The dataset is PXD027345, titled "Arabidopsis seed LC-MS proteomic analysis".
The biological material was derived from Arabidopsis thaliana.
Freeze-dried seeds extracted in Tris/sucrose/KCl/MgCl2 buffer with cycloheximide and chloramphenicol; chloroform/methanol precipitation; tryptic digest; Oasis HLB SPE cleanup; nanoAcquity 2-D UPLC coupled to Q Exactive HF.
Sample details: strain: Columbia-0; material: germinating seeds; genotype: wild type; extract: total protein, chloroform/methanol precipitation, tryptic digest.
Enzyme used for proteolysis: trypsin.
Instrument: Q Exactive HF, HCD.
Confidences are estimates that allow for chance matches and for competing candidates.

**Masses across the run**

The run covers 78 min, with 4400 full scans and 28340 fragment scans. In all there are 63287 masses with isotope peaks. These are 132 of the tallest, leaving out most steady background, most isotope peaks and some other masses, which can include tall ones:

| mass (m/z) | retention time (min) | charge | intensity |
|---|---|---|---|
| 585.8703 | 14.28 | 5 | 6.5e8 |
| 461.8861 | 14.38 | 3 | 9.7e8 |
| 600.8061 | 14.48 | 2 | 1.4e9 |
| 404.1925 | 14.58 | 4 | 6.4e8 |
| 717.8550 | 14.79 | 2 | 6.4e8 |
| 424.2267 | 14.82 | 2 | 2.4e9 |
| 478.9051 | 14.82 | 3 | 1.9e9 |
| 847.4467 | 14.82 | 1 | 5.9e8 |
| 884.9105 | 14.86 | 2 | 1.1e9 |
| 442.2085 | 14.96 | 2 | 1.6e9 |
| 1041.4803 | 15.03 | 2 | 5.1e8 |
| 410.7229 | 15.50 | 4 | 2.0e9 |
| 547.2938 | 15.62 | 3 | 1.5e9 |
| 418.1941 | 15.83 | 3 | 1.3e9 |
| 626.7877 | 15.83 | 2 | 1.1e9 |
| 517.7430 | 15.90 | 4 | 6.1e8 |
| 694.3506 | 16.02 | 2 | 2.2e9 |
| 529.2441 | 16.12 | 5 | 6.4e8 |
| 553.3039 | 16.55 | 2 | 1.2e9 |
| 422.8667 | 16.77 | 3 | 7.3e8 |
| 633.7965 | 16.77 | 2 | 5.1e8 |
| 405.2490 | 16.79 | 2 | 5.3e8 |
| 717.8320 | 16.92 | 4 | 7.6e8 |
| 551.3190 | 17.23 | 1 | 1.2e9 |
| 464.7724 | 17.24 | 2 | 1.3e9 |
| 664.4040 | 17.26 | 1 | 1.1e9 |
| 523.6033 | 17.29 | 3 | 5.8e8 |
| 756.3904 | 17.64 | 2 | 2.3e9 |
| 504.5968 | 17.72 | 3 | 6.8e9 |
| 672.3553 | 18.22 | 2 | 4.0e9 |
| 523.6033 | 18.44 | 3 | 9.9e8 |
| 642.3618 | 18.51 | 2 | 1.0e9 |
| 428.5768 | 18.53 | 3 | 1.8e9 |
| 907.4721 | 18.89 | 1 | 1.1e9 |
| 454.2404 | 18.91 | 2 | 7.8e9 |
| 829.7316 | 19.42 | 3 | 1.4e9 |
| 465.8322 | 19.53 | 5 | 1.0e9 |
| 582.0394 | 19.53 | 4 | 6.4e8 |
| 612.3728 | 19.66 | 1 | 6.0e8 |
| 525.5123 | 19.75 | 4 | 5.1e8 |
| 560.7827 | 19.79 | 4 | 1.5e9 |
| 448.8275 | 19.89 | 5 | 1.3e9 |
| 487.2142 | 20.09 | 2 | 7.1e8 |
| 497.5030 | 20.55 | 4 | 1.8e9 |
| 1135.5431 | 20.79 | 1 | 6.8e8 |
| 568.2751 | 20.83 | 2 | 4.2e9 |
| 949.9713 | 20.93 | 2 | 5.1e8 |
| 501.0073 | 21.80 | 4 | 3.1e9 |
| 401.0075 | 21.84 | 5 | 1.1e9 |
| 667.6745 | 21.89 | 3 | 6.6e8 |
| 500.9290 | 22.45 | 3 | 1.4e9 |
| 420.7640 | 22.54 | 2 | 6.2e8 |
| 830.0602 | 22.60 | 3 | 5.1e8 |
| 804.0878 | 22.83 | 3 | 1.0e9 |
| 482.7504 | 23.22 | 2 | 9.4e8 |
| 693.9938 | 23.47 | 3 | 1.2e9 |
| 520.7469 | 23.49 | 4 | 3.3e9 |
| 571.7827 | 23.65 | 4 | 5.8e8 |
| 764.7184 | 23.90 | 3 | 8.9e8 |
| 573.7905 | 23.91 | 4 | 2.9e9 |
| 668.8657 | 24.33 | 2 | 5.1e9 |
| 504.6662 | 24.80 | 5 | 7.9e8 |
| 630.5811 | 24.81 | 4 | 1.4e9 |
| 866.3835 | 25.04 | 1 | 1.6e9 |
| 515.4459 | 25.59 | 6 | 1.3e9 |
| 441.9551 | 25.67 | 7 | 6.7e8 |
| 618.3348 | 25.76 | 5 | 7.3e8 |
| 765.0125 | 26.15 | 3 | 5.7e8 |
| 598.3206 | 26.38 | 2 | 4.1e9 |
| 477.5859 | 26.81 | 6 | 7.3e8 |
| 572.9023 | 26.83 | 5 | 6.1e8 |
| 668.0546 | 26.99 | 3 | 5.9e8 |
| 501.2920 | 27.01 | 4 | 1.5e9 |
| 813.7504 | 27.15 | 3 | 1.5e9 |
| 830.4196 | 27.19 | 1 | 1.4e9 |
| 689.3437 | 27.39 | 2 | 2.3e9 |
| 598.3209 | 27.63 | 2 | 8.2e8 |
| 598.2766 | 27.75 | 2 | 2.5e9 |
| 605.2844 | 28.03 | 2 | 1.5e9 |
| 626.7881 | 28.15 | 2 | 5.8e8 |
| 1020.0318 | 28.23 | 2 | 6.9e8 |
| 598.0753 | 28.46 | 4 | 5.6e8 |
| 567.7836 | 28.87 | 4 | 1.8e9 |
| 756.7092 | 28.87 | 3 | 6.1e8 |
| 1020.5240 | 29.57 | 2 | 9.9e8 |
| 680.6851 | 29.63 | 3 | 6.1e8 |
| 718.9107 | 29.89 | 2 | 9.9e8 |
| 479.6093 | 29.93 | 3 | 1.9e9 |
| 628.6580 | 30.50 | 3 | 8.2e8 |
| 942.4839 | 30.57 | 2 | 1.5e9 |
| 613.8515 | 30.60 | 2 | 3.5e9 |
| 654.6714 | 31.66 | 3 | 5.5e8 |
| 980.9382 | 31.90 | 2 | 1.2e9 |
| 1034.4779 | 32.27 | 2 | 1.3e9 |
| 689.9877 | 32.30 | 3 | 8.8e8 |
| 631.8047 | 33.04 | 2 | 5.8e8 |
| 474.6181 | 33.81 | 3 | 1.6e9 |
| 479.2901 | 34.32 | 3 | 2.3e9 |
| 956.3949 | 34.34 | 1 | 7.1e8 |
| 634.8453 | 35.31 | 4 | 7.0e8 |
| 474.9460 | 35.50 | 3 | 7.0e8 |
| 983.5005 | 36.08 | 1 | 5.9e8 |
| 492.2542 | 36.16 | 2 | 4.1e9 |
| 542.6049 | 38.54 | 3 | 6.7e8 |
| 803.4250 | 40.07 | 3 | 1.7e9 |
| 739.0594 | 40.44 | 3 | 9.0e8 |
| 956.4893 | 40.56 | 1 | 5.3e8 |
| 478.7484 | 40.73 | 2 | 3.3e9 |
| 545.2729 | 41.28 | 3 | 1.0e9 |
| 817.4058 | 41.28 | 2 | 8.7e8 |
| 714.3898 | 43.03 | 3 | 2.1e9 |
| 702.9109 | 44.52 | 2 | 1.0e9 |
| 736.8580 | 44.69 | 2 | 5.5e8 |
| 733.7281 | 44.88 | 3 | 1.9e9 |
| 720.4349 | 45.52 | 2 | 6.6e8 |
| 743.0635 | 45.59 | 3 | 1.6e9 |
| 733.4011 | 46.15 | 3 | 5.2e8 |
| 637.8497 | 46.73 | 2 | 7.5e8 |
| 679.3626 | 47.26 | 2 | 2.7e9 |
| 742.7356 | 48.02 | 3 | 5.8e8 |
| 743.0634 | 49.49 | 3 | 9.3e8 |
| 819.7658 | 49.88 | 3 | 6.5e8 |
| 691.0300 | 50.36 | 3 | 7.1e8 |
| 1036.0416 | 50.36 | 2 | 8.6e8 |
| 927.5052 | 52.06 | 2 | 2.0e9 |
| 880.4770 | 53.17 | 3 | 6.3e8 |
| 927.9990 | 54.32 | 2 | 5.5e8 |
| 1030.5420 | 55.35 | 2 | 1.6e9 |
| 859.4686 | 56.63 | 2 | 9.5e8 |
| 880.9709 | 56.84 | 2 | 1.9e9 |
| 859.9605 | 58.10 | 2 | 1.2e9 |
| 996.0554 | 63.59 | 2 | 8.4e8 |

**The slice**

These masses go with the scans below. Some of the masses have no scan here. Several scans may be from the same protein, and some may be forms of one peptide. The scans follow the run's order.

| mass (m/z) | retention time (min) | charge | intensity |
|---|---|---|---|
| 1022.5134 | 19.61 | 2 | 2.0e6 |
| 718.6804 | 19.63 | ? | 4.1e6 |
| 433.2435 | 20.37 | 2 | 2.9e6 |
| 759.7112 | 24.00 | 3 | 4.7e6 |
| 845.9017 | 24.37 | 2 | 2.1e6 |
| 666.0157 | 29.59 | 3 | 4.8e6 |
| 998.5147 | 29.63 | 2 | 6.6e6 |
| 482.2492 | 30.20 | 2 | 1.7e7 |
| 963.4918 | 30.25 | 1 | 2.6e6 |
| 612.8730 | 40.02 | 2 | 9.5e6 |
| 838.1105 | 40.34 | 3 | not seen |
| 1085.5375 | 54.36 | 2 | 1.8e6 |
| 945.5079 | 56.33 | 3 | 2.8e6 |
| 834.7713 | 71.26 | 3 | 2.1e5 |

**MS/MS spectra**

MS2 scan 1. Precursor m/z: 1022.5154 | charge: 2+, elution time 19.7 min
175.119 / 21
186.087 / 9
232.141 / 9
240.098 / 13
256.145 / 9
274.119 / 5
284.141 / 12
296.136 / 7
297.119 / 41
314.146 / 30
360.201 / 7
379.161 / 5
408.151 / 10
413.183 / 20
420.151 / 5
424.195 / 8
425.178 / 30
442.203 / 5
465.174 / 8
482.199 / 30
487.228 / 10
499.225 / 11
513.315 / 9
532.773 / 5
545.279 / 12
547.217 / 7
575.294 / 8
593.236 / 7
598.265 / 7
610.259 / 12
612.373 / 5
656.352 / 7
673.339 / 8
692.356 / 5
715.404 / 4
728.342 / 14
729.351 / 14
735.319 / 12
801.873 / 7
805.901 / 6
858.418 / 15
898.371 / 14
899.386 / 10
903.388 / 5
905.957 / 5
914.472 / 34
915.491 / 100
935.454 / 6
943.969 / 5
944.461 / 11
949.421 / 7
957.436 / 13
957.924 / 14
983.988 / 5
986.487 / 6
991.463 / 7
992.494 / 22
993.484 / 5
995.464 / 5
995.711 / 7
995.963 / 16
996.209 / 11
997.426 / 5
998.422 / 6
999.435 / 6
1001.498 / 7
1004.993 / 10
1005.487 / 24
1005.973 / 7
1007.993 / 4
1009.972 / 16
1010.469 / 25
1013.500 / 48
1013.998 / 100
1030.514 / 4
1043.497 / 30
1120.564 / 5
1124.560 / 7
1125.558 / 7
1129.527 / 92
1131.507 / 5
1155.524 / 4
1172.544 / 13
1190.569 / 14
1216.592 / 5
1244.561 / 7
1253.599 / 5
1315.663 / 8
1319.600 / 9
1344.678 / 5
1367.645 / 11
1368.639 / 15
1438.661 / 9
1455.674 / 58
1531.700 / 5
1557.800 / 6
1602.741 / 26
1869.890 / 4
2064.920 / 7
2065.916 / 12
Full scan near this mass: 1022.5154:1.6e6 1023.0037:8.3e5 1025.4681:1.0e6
Annotation:
175.119	y(1)+ +R
513.315	y(4)+ +PQL
915.491	y(7)+ +H[Carbamidomethyl]HA
1030.514	y(8)+ +D
1216.592	y(9)+ +W
1315.663	y(10)+ +V
1557.800	y(12)+ +IE
914.472	y(15)++ +GGR
487.228	b(5)+
729.351	b(7)+ +IE
1129.527	b(10)+ +VWD
1531.700	b(13)+ +H[Carbamidomethyl]HA
1869.890	b(16)+ +PQL
935.454	b(16)++
905.957	y(15)-NH3++
1013.500	precursor-H2O++
1013.998	precursor-NH3++
Top candidate: SEGGRIEVWDH[Carbamidomethyl]HAPQLR
Confidence: 0.40
Lower-ranked matches: SEGGRIEVWDHH[Carbamidomethyl]APQLR, probability 0.35

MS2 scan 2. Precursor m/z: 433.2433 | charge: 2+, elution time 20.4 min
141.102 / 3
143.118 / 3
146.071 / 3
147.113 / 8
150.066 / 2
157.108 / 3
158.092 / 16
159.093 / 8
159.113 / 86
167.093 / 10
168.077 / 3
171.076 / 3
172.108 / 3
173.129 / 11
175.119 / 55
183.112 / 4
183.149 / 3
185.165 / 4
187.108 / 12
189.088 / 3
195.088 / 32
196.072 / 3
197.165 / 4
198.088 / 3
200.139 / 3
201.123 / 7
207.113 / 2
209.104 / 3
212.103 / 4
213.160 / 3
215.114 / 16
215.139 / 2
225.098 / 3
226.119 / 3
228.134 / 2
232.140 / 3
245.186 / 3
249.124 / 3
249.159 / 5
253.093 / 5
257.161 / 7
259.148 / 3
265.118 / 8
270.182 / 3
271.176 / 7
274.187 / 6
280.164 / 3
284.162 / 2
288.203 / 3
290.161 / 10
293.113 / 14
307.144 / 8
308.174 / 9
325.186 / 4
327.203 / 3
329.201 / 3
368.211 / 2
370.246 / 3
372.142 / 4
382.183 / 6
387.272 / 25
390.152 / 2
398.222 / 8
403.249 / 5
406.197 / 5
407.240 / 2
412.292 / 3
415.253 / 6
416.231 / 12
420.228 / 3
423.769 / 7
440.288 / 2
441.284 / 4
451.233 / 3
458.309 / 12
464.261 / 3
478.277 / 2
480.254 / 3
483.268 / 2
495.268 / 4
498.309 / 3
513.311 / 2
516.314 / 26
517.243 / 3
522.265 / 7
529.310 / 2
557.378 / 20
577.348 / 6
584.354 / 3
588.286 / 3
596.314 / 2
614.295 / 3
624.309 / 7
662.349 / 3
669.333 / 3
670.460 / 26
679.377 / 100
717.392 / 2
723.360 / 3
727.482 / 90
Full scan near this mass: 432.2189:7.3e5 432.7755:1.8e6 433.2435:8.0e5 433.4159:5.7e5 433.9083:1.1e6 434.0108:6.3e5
Annotation:
175.119	y(1)+ +R
274.187	y(2)+ +V
387.272	y(3)+ +I
516.314	y(4)+ +E
679.377	y(5)+ +Y
187.108	b(2)+ +SV
157.108	y(1)-H2O+
158.092	y(1)-NH3+
257.161	y(2)-NH3+
370.246	y(3)-NH3+
662.349	y(5)-NH3+
159.113	a(2)+
406.197	internal YEI
Top candidate: SVYEIVR
Confidence: 0.99
Likely co-fragmented peptide: HGLVGLIR/2 at m/z 432.78, with b(2)+ 195.088, y(2)+ 288.203, b(3)+ 308.174, b(4)+ 407.240, y(4)+ 458.309, b(5)+ 464.261, y(5)+ 557.378, b(6)+ 577.348, y(6)+ 670.460, y(7)+ 727.482

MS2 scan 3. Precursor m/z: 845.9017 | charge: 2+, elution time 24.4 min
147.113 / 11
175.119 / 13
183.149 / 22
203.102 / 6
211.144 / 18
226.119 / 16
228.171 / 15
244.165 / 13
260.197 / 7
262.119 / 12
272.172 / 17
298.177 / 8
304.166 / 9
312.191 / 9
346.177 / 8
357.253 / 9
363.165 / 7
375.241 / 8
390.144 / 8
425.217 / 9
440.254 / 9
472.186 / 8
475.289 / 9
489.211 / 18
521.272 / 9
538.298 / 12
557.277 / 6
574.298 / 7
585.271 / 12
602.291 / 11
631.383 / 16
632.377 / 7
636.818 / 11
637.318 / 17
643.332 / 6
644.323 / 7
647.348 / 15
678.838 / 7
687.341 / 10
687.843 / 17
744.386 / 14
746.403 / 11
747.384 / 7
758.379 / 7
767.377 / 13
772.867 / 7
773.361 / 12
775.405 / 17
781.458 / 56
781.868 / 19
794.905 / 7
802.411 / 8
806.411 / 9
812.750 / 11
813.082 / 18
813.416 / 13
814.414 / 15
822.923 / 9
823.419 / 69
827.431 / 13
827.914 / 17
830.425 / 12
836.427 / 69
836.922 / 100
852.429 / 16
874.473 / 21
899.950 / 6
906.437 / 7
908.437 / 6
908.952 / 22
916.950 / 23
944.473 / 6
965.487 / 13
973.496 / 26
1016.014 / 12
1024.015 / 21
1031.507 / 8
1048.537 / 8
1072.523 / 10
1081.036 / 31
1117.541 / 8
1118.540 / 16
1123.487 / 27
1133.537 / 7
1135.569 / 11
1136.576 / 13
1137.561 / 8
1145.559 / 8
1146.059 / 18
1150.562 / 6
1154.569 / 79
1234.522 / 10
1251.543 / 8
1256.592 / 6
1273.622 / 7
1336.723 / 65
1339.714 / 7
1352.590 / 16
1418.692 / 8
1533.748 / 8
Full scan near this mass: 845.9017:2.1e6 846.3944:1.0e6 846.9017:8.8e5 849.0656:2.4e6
Annotation: no ion series assigned
Top candidate: no reliable match

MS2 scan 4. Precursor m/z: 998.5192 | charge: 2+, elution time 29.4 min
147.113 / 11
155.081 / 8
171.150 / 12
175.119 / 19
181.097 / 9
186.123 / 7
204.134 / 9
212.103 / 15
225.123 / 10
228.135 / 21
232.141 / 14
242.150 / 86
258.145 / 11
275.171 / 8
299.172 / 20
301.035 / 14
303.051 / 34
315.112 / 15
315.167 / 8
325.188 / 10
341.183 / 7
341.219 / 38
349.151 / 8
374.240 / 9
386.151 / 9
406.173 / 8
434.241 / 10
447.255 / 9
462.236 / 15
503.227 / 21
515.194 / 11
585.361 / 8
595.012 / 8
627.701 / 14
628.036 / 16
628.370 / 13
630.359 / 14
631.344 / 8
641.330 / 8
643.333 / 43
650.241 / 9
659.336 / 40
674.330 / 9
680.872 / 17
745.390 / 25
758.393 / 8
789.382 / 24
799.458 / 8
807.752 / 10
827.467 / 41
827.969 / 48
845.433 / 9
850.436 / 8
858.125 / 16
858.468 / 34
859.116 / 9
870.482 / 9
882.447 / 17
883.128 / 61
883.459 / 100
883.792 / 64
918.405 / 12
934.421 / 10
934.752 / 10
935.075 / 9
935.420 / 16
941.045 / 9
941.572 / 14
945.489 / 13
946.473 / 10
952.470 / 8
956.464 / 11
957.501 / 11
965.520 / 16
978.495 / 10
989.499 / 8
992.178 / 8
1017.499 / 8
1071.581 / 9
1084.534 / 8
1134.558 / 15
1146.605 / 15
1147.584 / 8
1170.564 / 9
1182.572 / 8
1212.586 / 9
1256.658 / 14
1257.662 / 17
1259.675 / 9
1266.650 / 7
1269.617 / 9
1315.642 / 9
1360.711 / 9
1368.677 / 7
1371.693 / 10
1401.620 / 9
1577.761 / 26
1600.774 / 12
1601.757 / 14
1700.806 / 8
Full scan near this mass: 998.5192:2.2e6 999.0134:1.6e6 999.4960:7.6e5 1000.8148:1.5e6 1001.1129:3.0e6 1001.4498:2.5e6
Annotation:
147.113	y(1)+ +K
204.134	y(2)+ +G
447.255	y(4)+ +KN[Deamidated]
659.336	y(6)+ +PD
758.393	y(7)+ +V
845.433	y(8)+ +S
1146.605	y(11)+ +TSL
1259.675	y(12)+ +I
1360.711	y(13)+ +T
680.872	y(13)++
315.167	b(3)+ +ISN
850.436	b(8)+
186.123	y(2)-H2O+
641.330	y(6)-H2O+
1134.558	b(11)-NH3+
989.499	precursor-H2O++
Top candidate: ISNYGTTITSLSVPDKN[Deamidated]GK
Confidence: 0.85

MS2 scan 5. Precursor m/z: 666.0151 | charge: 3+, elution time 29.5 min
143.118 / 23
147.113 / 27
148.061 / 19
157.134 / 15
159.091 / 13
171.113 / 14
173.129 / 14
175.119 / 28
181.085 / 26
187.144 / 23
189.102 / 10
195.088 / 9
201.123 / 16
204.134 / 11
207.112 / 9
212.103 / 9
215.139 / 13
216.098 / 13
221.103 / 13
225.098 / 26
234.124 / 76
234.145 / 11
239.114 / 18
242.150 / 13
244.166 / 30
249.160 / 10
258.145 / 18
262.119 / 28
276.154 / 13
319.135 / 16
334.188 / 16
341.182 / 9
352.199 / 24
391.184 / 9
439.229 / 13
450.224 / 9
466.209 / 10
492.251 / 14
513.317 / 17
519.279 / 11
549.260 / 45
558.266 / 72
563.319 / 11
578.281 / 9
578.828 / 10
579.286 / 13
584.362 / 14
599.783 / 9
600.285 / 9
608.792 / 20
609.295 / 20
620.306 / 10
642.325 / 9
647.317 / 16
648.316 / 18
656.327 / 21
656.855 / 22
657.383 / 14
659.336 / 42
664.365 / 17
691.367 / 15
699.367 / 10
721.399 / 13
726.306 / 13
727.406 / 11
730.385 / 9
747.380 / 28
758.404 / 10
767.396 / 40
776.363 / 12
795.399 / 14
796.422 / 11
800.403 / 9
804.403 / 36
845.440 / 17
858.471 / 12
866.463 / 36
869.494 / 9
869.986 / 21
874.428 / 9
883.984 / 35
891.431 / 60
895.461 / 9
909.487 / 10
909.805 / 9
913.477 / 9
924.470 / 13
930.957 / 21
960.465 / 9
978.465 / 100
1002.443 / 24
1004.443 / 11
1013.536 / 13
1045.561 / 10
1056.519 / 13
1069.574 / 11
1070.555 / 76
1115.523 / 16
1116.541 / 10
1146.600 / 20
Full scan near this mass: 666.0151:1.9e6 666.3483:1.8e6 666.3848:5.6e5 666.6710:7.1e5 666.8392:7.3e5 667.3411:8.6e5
The same neutral mass as scan 4, at another charge and at about the same time. Shared peaks include that scan's y(1)+, y(2)+, y(6)+, y(7)+, y(8)+ and y(11)+.
Annotation:
147.113	y(1)+ +K
204.134	y(2)+ +G
659.336	y(6)+
758.404	y(7)+ +V
845.440	y(8)+ +S
1045.561	y(10)+ +SL
1146.600	y(11)+ +T
201.123	b(2)+ +IS
173.129	a(2)+
Top candidate: ISNYGTTITSLSVPDKN[Deamidated]GK
Confidence: 0.75

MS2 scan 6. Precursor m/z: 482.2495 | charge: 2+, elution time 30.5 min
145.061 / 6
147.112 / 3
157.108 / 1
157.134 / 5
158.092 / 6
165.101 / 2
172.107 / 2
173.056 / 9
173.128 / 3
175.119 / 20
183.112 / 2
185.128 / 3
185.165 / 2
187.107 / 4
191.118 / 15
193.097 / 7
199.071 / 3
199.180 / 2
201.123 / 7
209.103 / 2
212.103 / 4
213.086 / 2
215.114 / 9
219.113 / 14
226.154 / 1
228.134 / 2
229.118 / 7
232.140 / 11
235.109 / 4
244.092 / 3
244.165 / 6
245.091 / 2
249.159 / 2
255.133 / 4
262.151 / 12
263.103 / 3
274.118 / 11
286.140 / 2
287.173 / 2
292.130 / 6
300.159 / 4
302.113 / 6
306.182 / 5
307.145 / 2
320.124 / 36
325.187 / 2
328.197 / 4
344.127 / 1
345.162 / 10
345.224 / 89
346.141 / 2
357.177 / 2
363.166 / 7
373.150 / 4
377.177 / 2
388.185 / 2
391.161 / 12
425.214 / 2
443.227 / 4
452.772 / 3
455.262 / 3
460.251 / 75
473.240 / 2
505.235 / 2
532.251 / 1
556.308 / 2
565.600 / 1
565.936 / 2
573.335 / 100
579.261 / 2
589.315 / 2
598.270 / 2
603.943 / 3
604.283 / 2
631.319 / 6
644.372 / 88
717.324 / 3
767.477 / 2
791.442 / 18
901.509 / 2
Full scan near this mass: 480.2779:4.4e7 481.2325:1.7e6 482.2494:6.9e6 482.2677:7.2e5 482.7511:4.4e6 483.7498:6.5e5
Annotation:
175.119	y(1)+ +R
232.140	y(2)+ +G
345.224	y(3)+ +I
460.251	y(4)+ +D
573.335	y(5)+ +I
287.173	y(5)++
644.372	y(6)+ +A
791.442	y(7)+ +F
173.056	b(2)+ +GD
320.124	b(3)+ +F
391.161	b(4)+ +A
157.108	y(1)-H2O+
158.092	y(1)-NH3+
215.114	y(2)-NH3+
328.197	y(3)-NH3+
443.227	y(4)-NH3+
556.308	y(5)-NH3+
302.113	b(3)-H2O+
373.150	b(4)-H2O+
145.061	a(2)+
292.130	a(3)+
363.166	a(4)+
473.240	precursor-H2O++
157.134	internal AI-CO
185.128	internal AI
191.118	internal FA-CO
201.123	internal ID-CO
219.113	internal FA
229.118	internal ID
235.109	internal DF-CO
263.103	internal DF
286.140	internal DIG
Top candidate: GDFAIDIGR
Confidence: 0.99

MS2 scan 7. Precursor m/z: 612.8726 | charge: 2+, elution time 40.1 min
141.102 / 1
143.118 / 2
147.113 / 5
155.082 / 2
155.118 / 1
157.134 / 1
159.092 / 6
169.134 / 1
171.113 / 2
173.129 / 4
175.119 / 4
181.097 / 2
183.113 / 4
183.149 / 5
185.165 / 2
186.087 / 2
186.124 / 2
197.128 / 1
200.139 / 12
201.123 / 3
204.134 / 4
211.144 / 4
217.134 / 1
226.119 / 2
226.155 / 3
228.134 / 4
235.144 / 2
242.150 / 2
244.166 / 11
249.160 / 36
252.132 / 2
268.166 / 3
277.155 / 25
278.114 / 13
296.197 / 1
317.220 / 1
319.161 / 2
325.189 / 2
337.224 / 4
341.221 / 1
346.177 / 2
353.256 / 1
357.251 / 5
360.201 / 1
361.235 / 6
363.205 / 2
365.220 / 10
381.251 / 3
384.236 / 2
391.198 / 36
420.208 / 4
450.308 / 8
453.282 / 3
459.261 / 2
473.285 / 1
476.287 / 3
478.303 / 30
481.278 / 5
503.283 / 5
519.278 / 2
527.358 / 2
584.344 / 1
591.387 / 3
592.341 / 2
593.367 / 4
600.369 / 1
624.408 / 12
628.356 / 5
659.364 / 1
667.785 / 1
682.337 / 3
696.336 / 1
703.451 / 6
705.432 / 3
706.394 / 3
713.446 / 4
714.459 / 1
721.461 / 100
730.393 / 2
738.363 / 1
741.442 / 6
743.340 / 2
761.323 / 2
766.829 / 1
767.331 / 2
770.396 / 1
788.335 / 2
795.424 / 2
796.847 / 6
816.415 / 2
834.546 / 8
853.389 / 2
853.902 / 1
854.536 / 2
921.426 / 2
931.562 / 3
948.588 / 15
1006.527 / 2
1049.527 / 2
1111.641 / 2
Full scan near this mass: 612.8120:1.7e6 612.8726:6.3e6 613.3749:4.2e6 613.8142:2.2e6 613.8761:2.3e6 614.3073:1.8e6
Annotation:
147.113	y(1)+ +K
244.166	y(2)+ +P
357.251	y(3)+ +L
527.358	y(5)+ +GI
624.408	y(6)+ +P
721.461	y(7)+ +P
361.235	y(7)++
834.546	y(8)+ +L
948.588	y(9)+ +N
1111.641	y(10)+ +Y
277.155	b(2)+ +LY
391.198	b(3)+ +N
226.155	y(2)-H2O+
931.562	y(9)-NH3+
249.160	a(2)+
363.205	a(3)+
143.118	internal GI-CO
155.082	internal PG
171.113	internal GI
183.149	internal LP-CO
200.139	internal NL-CO
211.144	internal LP
228.134	internal NL
268.166	internal PGI
278.114	internal YN
325.189	internal NLP
365.220	internal LPPG
381.251	internal PGIL
478.303	internal PPGIL
Top candidate: LYNLPPGILPK
Confidence: 0.99

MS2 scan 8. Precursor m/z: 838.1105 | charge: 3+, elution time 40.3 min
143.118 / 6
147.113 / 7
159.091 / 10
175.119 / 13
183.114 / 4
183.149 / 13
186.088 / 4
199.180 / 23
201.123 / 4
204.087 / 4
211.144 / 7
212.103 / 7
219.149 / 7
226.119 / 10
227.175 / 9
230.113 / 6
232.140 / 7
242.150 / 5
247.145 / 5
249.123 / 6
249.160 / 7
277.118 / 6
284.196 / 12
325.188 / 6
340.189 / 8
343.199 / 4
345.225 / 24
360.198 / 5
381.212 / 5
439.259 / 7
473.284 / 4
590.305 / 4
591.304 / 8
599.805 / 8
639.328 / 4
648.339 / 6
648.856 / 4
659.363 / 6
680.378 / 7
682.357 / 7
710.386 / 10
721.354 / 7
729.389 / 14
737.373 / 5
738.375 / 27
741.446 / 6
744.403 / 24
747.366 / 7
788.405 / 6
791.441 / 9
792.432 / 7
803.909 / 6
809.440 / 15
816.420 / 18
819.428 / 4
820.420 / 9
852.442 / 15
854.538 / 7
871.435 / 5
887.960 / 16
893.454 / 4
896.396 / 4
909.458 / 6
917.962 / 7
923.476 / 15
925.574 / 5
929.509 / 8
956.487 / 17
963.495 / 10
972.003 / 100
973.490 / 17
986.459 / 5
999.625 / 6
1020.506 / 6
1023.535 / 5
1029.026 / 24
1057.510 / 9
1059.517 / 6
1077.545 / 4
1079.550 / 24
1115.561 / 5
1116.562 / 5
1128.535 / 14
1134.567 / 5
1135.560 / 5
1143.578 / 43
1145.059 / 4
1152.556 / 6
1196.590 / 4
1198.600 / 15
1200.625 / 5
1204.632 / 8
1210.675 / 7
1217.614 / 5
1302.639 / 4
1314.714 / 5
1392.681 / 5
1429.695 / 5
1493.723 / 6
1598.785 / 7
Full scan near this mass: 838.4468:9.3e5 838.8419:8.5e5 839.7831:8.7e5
Compared with scan 6, this peptide measures about 1548.83 Da heavier. The peaks in common include scan 6's y(1)+, y(2)+, y(3)+ and y(7)+.
Annotation:
175.119	y(1)+ +R
232.140	y(2)+ +G
345.225	y(3)+ +I
791.441	y(7)+
963.495	y(9)+ +GD
744.403	y(14)++
852.442	y(16)++ +SE
887.960	y(17)++ +A
923.476	y(18)++ +A
972.003	y(19)++ +P
1029.026	y(20)++ +N
1079.550	y(21)++ +T
1143.578	y(23)++ +GA
227.175	b(2)+ +II
284.196	b(3)+ +G
1020.506	y(20)-NH3++
1134.567	y(23)-H2O++
792.432	b(9)-NH3+
199.180	a(2)+
212.103	internal NP
230.113	internal GAT
242.150	internal IGA
343.199	internal IGAT
Top candidate: IIGATNPAASEPGTIRGDFAIDIGR
Confidence: 0.99

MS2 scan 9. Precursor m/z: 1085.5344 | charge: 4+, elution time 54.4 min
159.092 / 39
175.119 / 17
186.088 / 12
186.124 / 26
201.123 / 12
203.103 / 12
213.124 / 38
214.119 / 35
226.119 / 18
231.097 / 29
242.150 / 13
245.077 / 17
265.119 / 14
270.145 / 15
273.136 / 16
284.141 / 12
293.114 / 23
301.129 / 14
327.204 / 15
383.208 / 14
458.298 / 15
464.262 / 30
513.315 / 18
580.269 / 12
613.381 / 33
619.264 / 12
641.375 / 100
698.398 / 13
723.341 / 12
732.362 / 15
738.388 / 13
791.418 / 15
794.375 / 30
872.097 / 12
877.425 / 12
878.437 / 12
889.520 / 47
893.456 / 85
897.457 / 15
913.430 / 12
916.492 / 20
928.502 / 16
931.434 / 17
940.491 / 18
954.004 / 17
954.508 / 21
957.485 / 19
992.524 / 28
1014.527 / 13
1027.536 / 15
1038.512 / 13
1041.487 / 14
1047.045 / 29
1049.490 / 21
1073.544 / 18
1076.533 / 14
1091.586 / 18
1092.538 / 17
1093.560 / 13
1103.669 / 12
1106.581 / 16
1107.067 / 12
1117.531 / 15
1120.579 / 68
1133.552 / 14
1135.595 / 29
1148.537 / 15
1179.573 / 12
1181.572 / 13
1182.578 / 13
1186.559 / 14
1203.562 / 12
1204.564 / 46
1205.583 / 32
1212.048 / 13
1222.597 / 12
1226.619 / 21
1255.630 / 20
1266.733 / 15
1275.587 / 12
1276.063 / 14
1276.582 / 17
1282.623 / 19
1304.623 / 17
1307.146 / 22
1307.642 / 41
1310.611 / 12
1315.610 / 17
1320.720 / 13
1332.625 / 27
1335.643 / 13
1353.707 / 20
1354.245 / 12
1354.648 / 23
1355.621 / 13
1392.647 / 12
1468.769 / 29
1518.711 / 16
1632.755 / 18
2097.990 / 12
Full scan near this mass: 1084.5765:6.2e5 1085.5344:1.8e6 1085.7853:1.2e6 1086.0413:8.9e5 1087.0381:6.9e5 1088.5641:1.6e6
Annotation:
794.375	y(6)+
931.434	y(7)+ +H
1117.531	y(9)+ +SV
1204.564	y(10)+ +S
1332.625	y(11)+ +Q
1518.711	y(12)+ +W
1632.755	y(13)+ +N
2097.990	y(18)+
1049.490	y(18)++
214.119	b(2)+ +NV
327.204	b(3)+ +I
464.262	b(4)+ +H
723.341	b(7)+ +GSD
897.457	b(17)++
954.004	b(18)++ +L
1047.045	b(19)++ +W
1120.579	b(20)++ +F
1226.619	b(22)++ +PD
231.097	y(2)-H2O+
913.430	y(7)-H2O+
1186.559	y(10)-H2O+
1315.610	y(11)-NH3+
1335.643	b(13)-NH3+
732.362	b(14)-NH3++
186.124	a(2)+
383.208	internal PWV
159.092	immonium W
954.508	b(18)++ iso1
Top candidate: NVIHGSDSVESARKEIALWFPDGPVNWQSSVHPWVYET via the M+2 peak
Confidence: 0.90

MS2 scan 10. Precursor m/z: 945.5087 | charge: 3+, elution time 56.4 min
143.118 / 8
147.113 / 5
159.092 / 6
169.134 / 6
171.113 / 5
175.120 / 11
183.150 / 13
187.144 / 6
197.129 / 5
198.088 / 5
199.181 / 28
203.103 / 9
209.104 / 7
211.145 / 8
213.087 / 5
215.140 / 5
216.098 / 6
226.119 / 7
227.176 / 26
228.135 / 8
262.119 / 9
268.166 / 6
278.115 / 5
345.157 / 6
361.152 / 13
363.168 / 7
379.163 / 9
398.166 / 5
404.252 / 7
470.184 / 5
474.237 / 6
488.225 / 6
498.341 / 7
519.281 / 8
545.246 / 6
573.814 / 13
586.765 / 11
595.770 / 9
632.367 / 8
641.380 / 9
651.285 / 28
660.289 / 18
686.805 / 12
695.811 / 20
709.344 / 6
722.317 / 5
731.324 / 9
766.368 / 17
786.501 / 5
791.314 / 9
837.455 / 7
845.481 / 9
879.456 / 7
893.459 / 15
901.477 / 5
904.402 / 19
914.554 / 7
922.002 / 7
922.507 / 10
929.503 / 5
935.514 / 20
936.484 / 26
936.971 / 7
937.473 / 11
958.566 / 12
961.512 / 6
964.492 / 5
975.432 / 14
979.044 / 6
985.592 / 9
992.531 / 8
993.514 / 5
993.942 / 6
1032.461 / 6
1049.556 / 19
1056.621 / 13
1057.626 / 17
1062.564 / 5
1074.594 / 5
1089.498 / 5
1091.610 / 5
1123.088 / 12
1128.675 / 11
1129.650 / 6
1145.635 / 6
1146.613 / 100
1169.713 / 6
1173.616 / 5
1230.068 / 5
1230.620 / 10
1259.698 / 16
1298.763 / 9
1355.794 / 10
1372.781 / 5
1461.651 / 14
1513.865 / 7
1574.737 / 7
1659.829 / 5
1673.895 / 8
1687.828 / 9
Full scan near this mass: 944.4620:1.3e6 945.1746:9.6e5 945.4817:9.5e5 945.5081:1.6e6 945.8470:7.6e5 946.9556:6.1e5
Annotation:
147.113	y(1)+ +K
404.252	y(3)+ +KE
519.281	y(4)+ +D
632.367	y(5)+ +I
845.481	y(7)+ +NV
958.566	y(8)+ +L
1057.626	y(9)+ +V
1128.675	y(10)+ +A
1298.763	y(12)+ +GL
1355.794	y(13)+ +G
1513.865	y(15)+ +SA
1673.895	y(16)+ +C[Carbamidomethyl]
837.455	y(16)++
935.514	y(18)++ +PV
992.531	y(19)++ +N
1049.556	y(21)++ +GG
1123.088	y(22)++ +F
1173.616	y(23)++ +T
227.176	b(2)+ +IL
964.492	b(9)+
641.380	y(12)-NH3++
1574.737	b(16)-H2O+
1687.828	b(17)-H2O+
199.181	a(2)+
198.088	internal SAG-H2O
216.098	internal SAG
228.135	internal GGL
262.119	internal FGG
345.157	internal FNT-H2O
363.168	internal FNT
Top candidate: ILFNTFGGNPVC[Carbamidomethyl]SAGGLAVLNVIDKEK via the M+1 peak
Confidence: 0.99

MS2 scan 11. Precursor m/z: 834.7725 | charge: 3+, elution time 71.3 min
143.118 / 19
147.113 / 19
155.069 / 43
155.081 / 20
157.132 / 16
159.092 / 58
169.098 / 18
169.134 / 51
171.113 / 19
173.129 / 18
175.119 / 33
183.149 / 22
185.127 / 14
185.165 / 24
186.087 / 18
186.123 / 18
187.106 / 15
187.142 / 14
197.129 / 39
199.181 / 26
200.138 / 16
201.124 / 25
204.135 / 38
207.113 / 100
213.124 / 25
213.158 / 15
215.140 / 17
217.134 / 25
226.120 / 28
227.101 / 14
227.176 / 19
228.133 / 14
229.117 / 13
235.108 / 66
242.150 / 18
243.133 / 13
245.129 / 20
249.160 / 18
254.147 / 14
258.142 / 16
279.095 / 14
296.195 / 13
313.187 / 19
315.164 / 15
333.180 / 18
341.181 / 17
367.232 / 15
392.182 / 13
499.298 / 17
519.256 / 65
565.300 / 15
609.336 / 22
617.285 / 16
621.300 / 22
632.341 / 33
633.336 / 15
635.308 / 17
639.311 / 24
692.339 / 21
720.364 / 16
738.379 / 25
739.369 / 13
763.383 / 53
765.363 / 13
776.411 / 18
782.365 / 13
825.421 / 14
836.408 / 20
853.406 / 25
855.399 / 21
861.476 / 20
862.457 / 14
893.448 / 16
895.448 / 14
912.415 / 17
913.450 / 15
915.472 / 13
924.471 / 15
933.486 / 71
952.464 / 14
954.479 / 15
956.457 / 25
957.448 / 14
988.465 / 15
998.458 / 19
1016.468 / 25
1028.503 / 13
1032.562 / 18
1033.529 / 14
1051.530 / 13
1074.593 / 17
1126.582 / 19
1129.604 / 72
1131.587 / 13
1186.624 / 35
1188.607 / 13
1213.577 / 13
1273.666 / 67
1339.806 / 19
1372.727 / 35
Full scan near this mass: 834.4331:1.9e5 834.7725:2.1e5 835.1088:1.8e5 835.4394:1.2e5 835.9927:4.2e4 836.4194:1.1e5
Annotation:
147.113	y(1)+ +K
204.135	y(2)+ +G
333.180	y(3)+ +E
519.256	y(4)+ +W
632.341	y(5)+ +I
763.383	y(6)+ +M
933.486	y(8)+ +VA
1032.562	y(9)+ +V
1129.604	y(10)+ +P
565.300	y(10)++
1186.624	y(11)+ +G
1273.666	y(12)+ +S
1372.727	y(13)+ +V
235.108	b(2)+ +SF
639.311	b(6)+
738.379	b(7)+ +V
853.406	b(8)+ +D
1016.468	b(9)+ +Y
186.123	y(2)-H2O+
187.106	y(2)-NH3+
315.164	y(3)-H2O+
915.472	y(8)-H2O+
621.300	b(6)-H2O+
720.364	b(7)-H2O+
998.458	b(9)-H2O+
207.113	a(2)+
143.118	internal GL-CO
155.081	internal GP
169.134	internal PV-CO
171.113	internal GL
185.165	internal LV-CO
197.129	internal PV
213.158	internal LV
254.147	internal GPV
258.142	internal SGL
279.095	internal DY
296.195	internal PVV
341.181	internal VSGP
367.232	internal PVVA
392.182	internal DYI
159.092	immonium W
Top candidate: SFFSGLVDYIVSGPVVAMIWEGK via the M+1 peak
Confidence: 0.98

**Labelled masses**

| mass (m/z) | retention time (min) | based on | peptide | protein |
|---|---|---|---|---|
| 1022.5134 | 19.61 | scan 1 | SEGGRIEVWDH[Carbamidomethyl]HAPQLR (only a guess) | CRB, if the peptide is right |
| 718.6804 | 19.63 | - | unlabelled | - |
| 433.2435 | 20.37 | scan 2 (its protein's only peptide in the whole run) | SVYEIVR | AGT2 (rests on one peptide) |
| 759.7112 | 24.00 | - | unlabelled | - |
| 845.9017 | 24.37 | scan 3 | unlabelled | - |
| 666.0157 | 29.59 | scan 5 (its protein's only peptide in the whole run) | ISNYGTTITSLSVPDKN[Deamidated]GK (uncertain) | Aldose 1-epimerase (A0A384KAZ8), if the peptide is right (rests on one peptide) |
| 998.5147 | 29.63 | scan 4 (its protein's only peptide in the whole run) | ISNYGTTITSLSVPDKN[Deamidated]GK | Aldose 1-epimerase (A0A384KAZ8) (rests on one peptide) |
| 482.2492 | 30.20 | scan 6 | GDFAIDIGR | NDK1 |
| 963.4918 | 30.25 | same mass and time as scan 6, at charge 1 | GDFAIDIGR | NDK1 |
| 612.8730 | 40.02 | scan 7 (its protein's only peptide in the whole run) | LYNLPPGILPK | hypothetical protein (A0A178UWP9) (rests on one peptide) |
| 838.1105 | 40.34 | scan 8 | IIGATNPAASEPGTIRGDFAIDIGR | NDK1 |
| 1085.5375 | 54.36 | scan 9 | NVIHGSDSVESARKEIALWFPDGPVNWQSSVHPWVYET via the M+2 peak | NDK1 |
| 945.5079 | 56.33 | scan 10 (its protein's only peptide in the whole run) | ILFNTFGGNPVC[Carbamidomethyl]SAGGLAVLNVIDKEK via the M+1 peak | AGT2 (rests on one peptide) |
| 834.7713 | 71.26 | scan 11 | SFFSGLVDYIVSGPVVAMIWEGK via the M+1 peak | NDK1 |

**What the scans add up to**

- Scans 2 and 10: 2 peptides of Alanine--glyoxylate aminotransferase 2 homolog 1, mitochondrial (AGT2, Q940M2). These scans cover residues 275-281 and 345-371 of its 476 residues.
- Scans 6, 8, 9 and 11: 4 peptides of Nucleoside diphosphate kinase 1 (NDK1, P39207). These scans cover residues 56-78 and 87-149 of its 149 residues.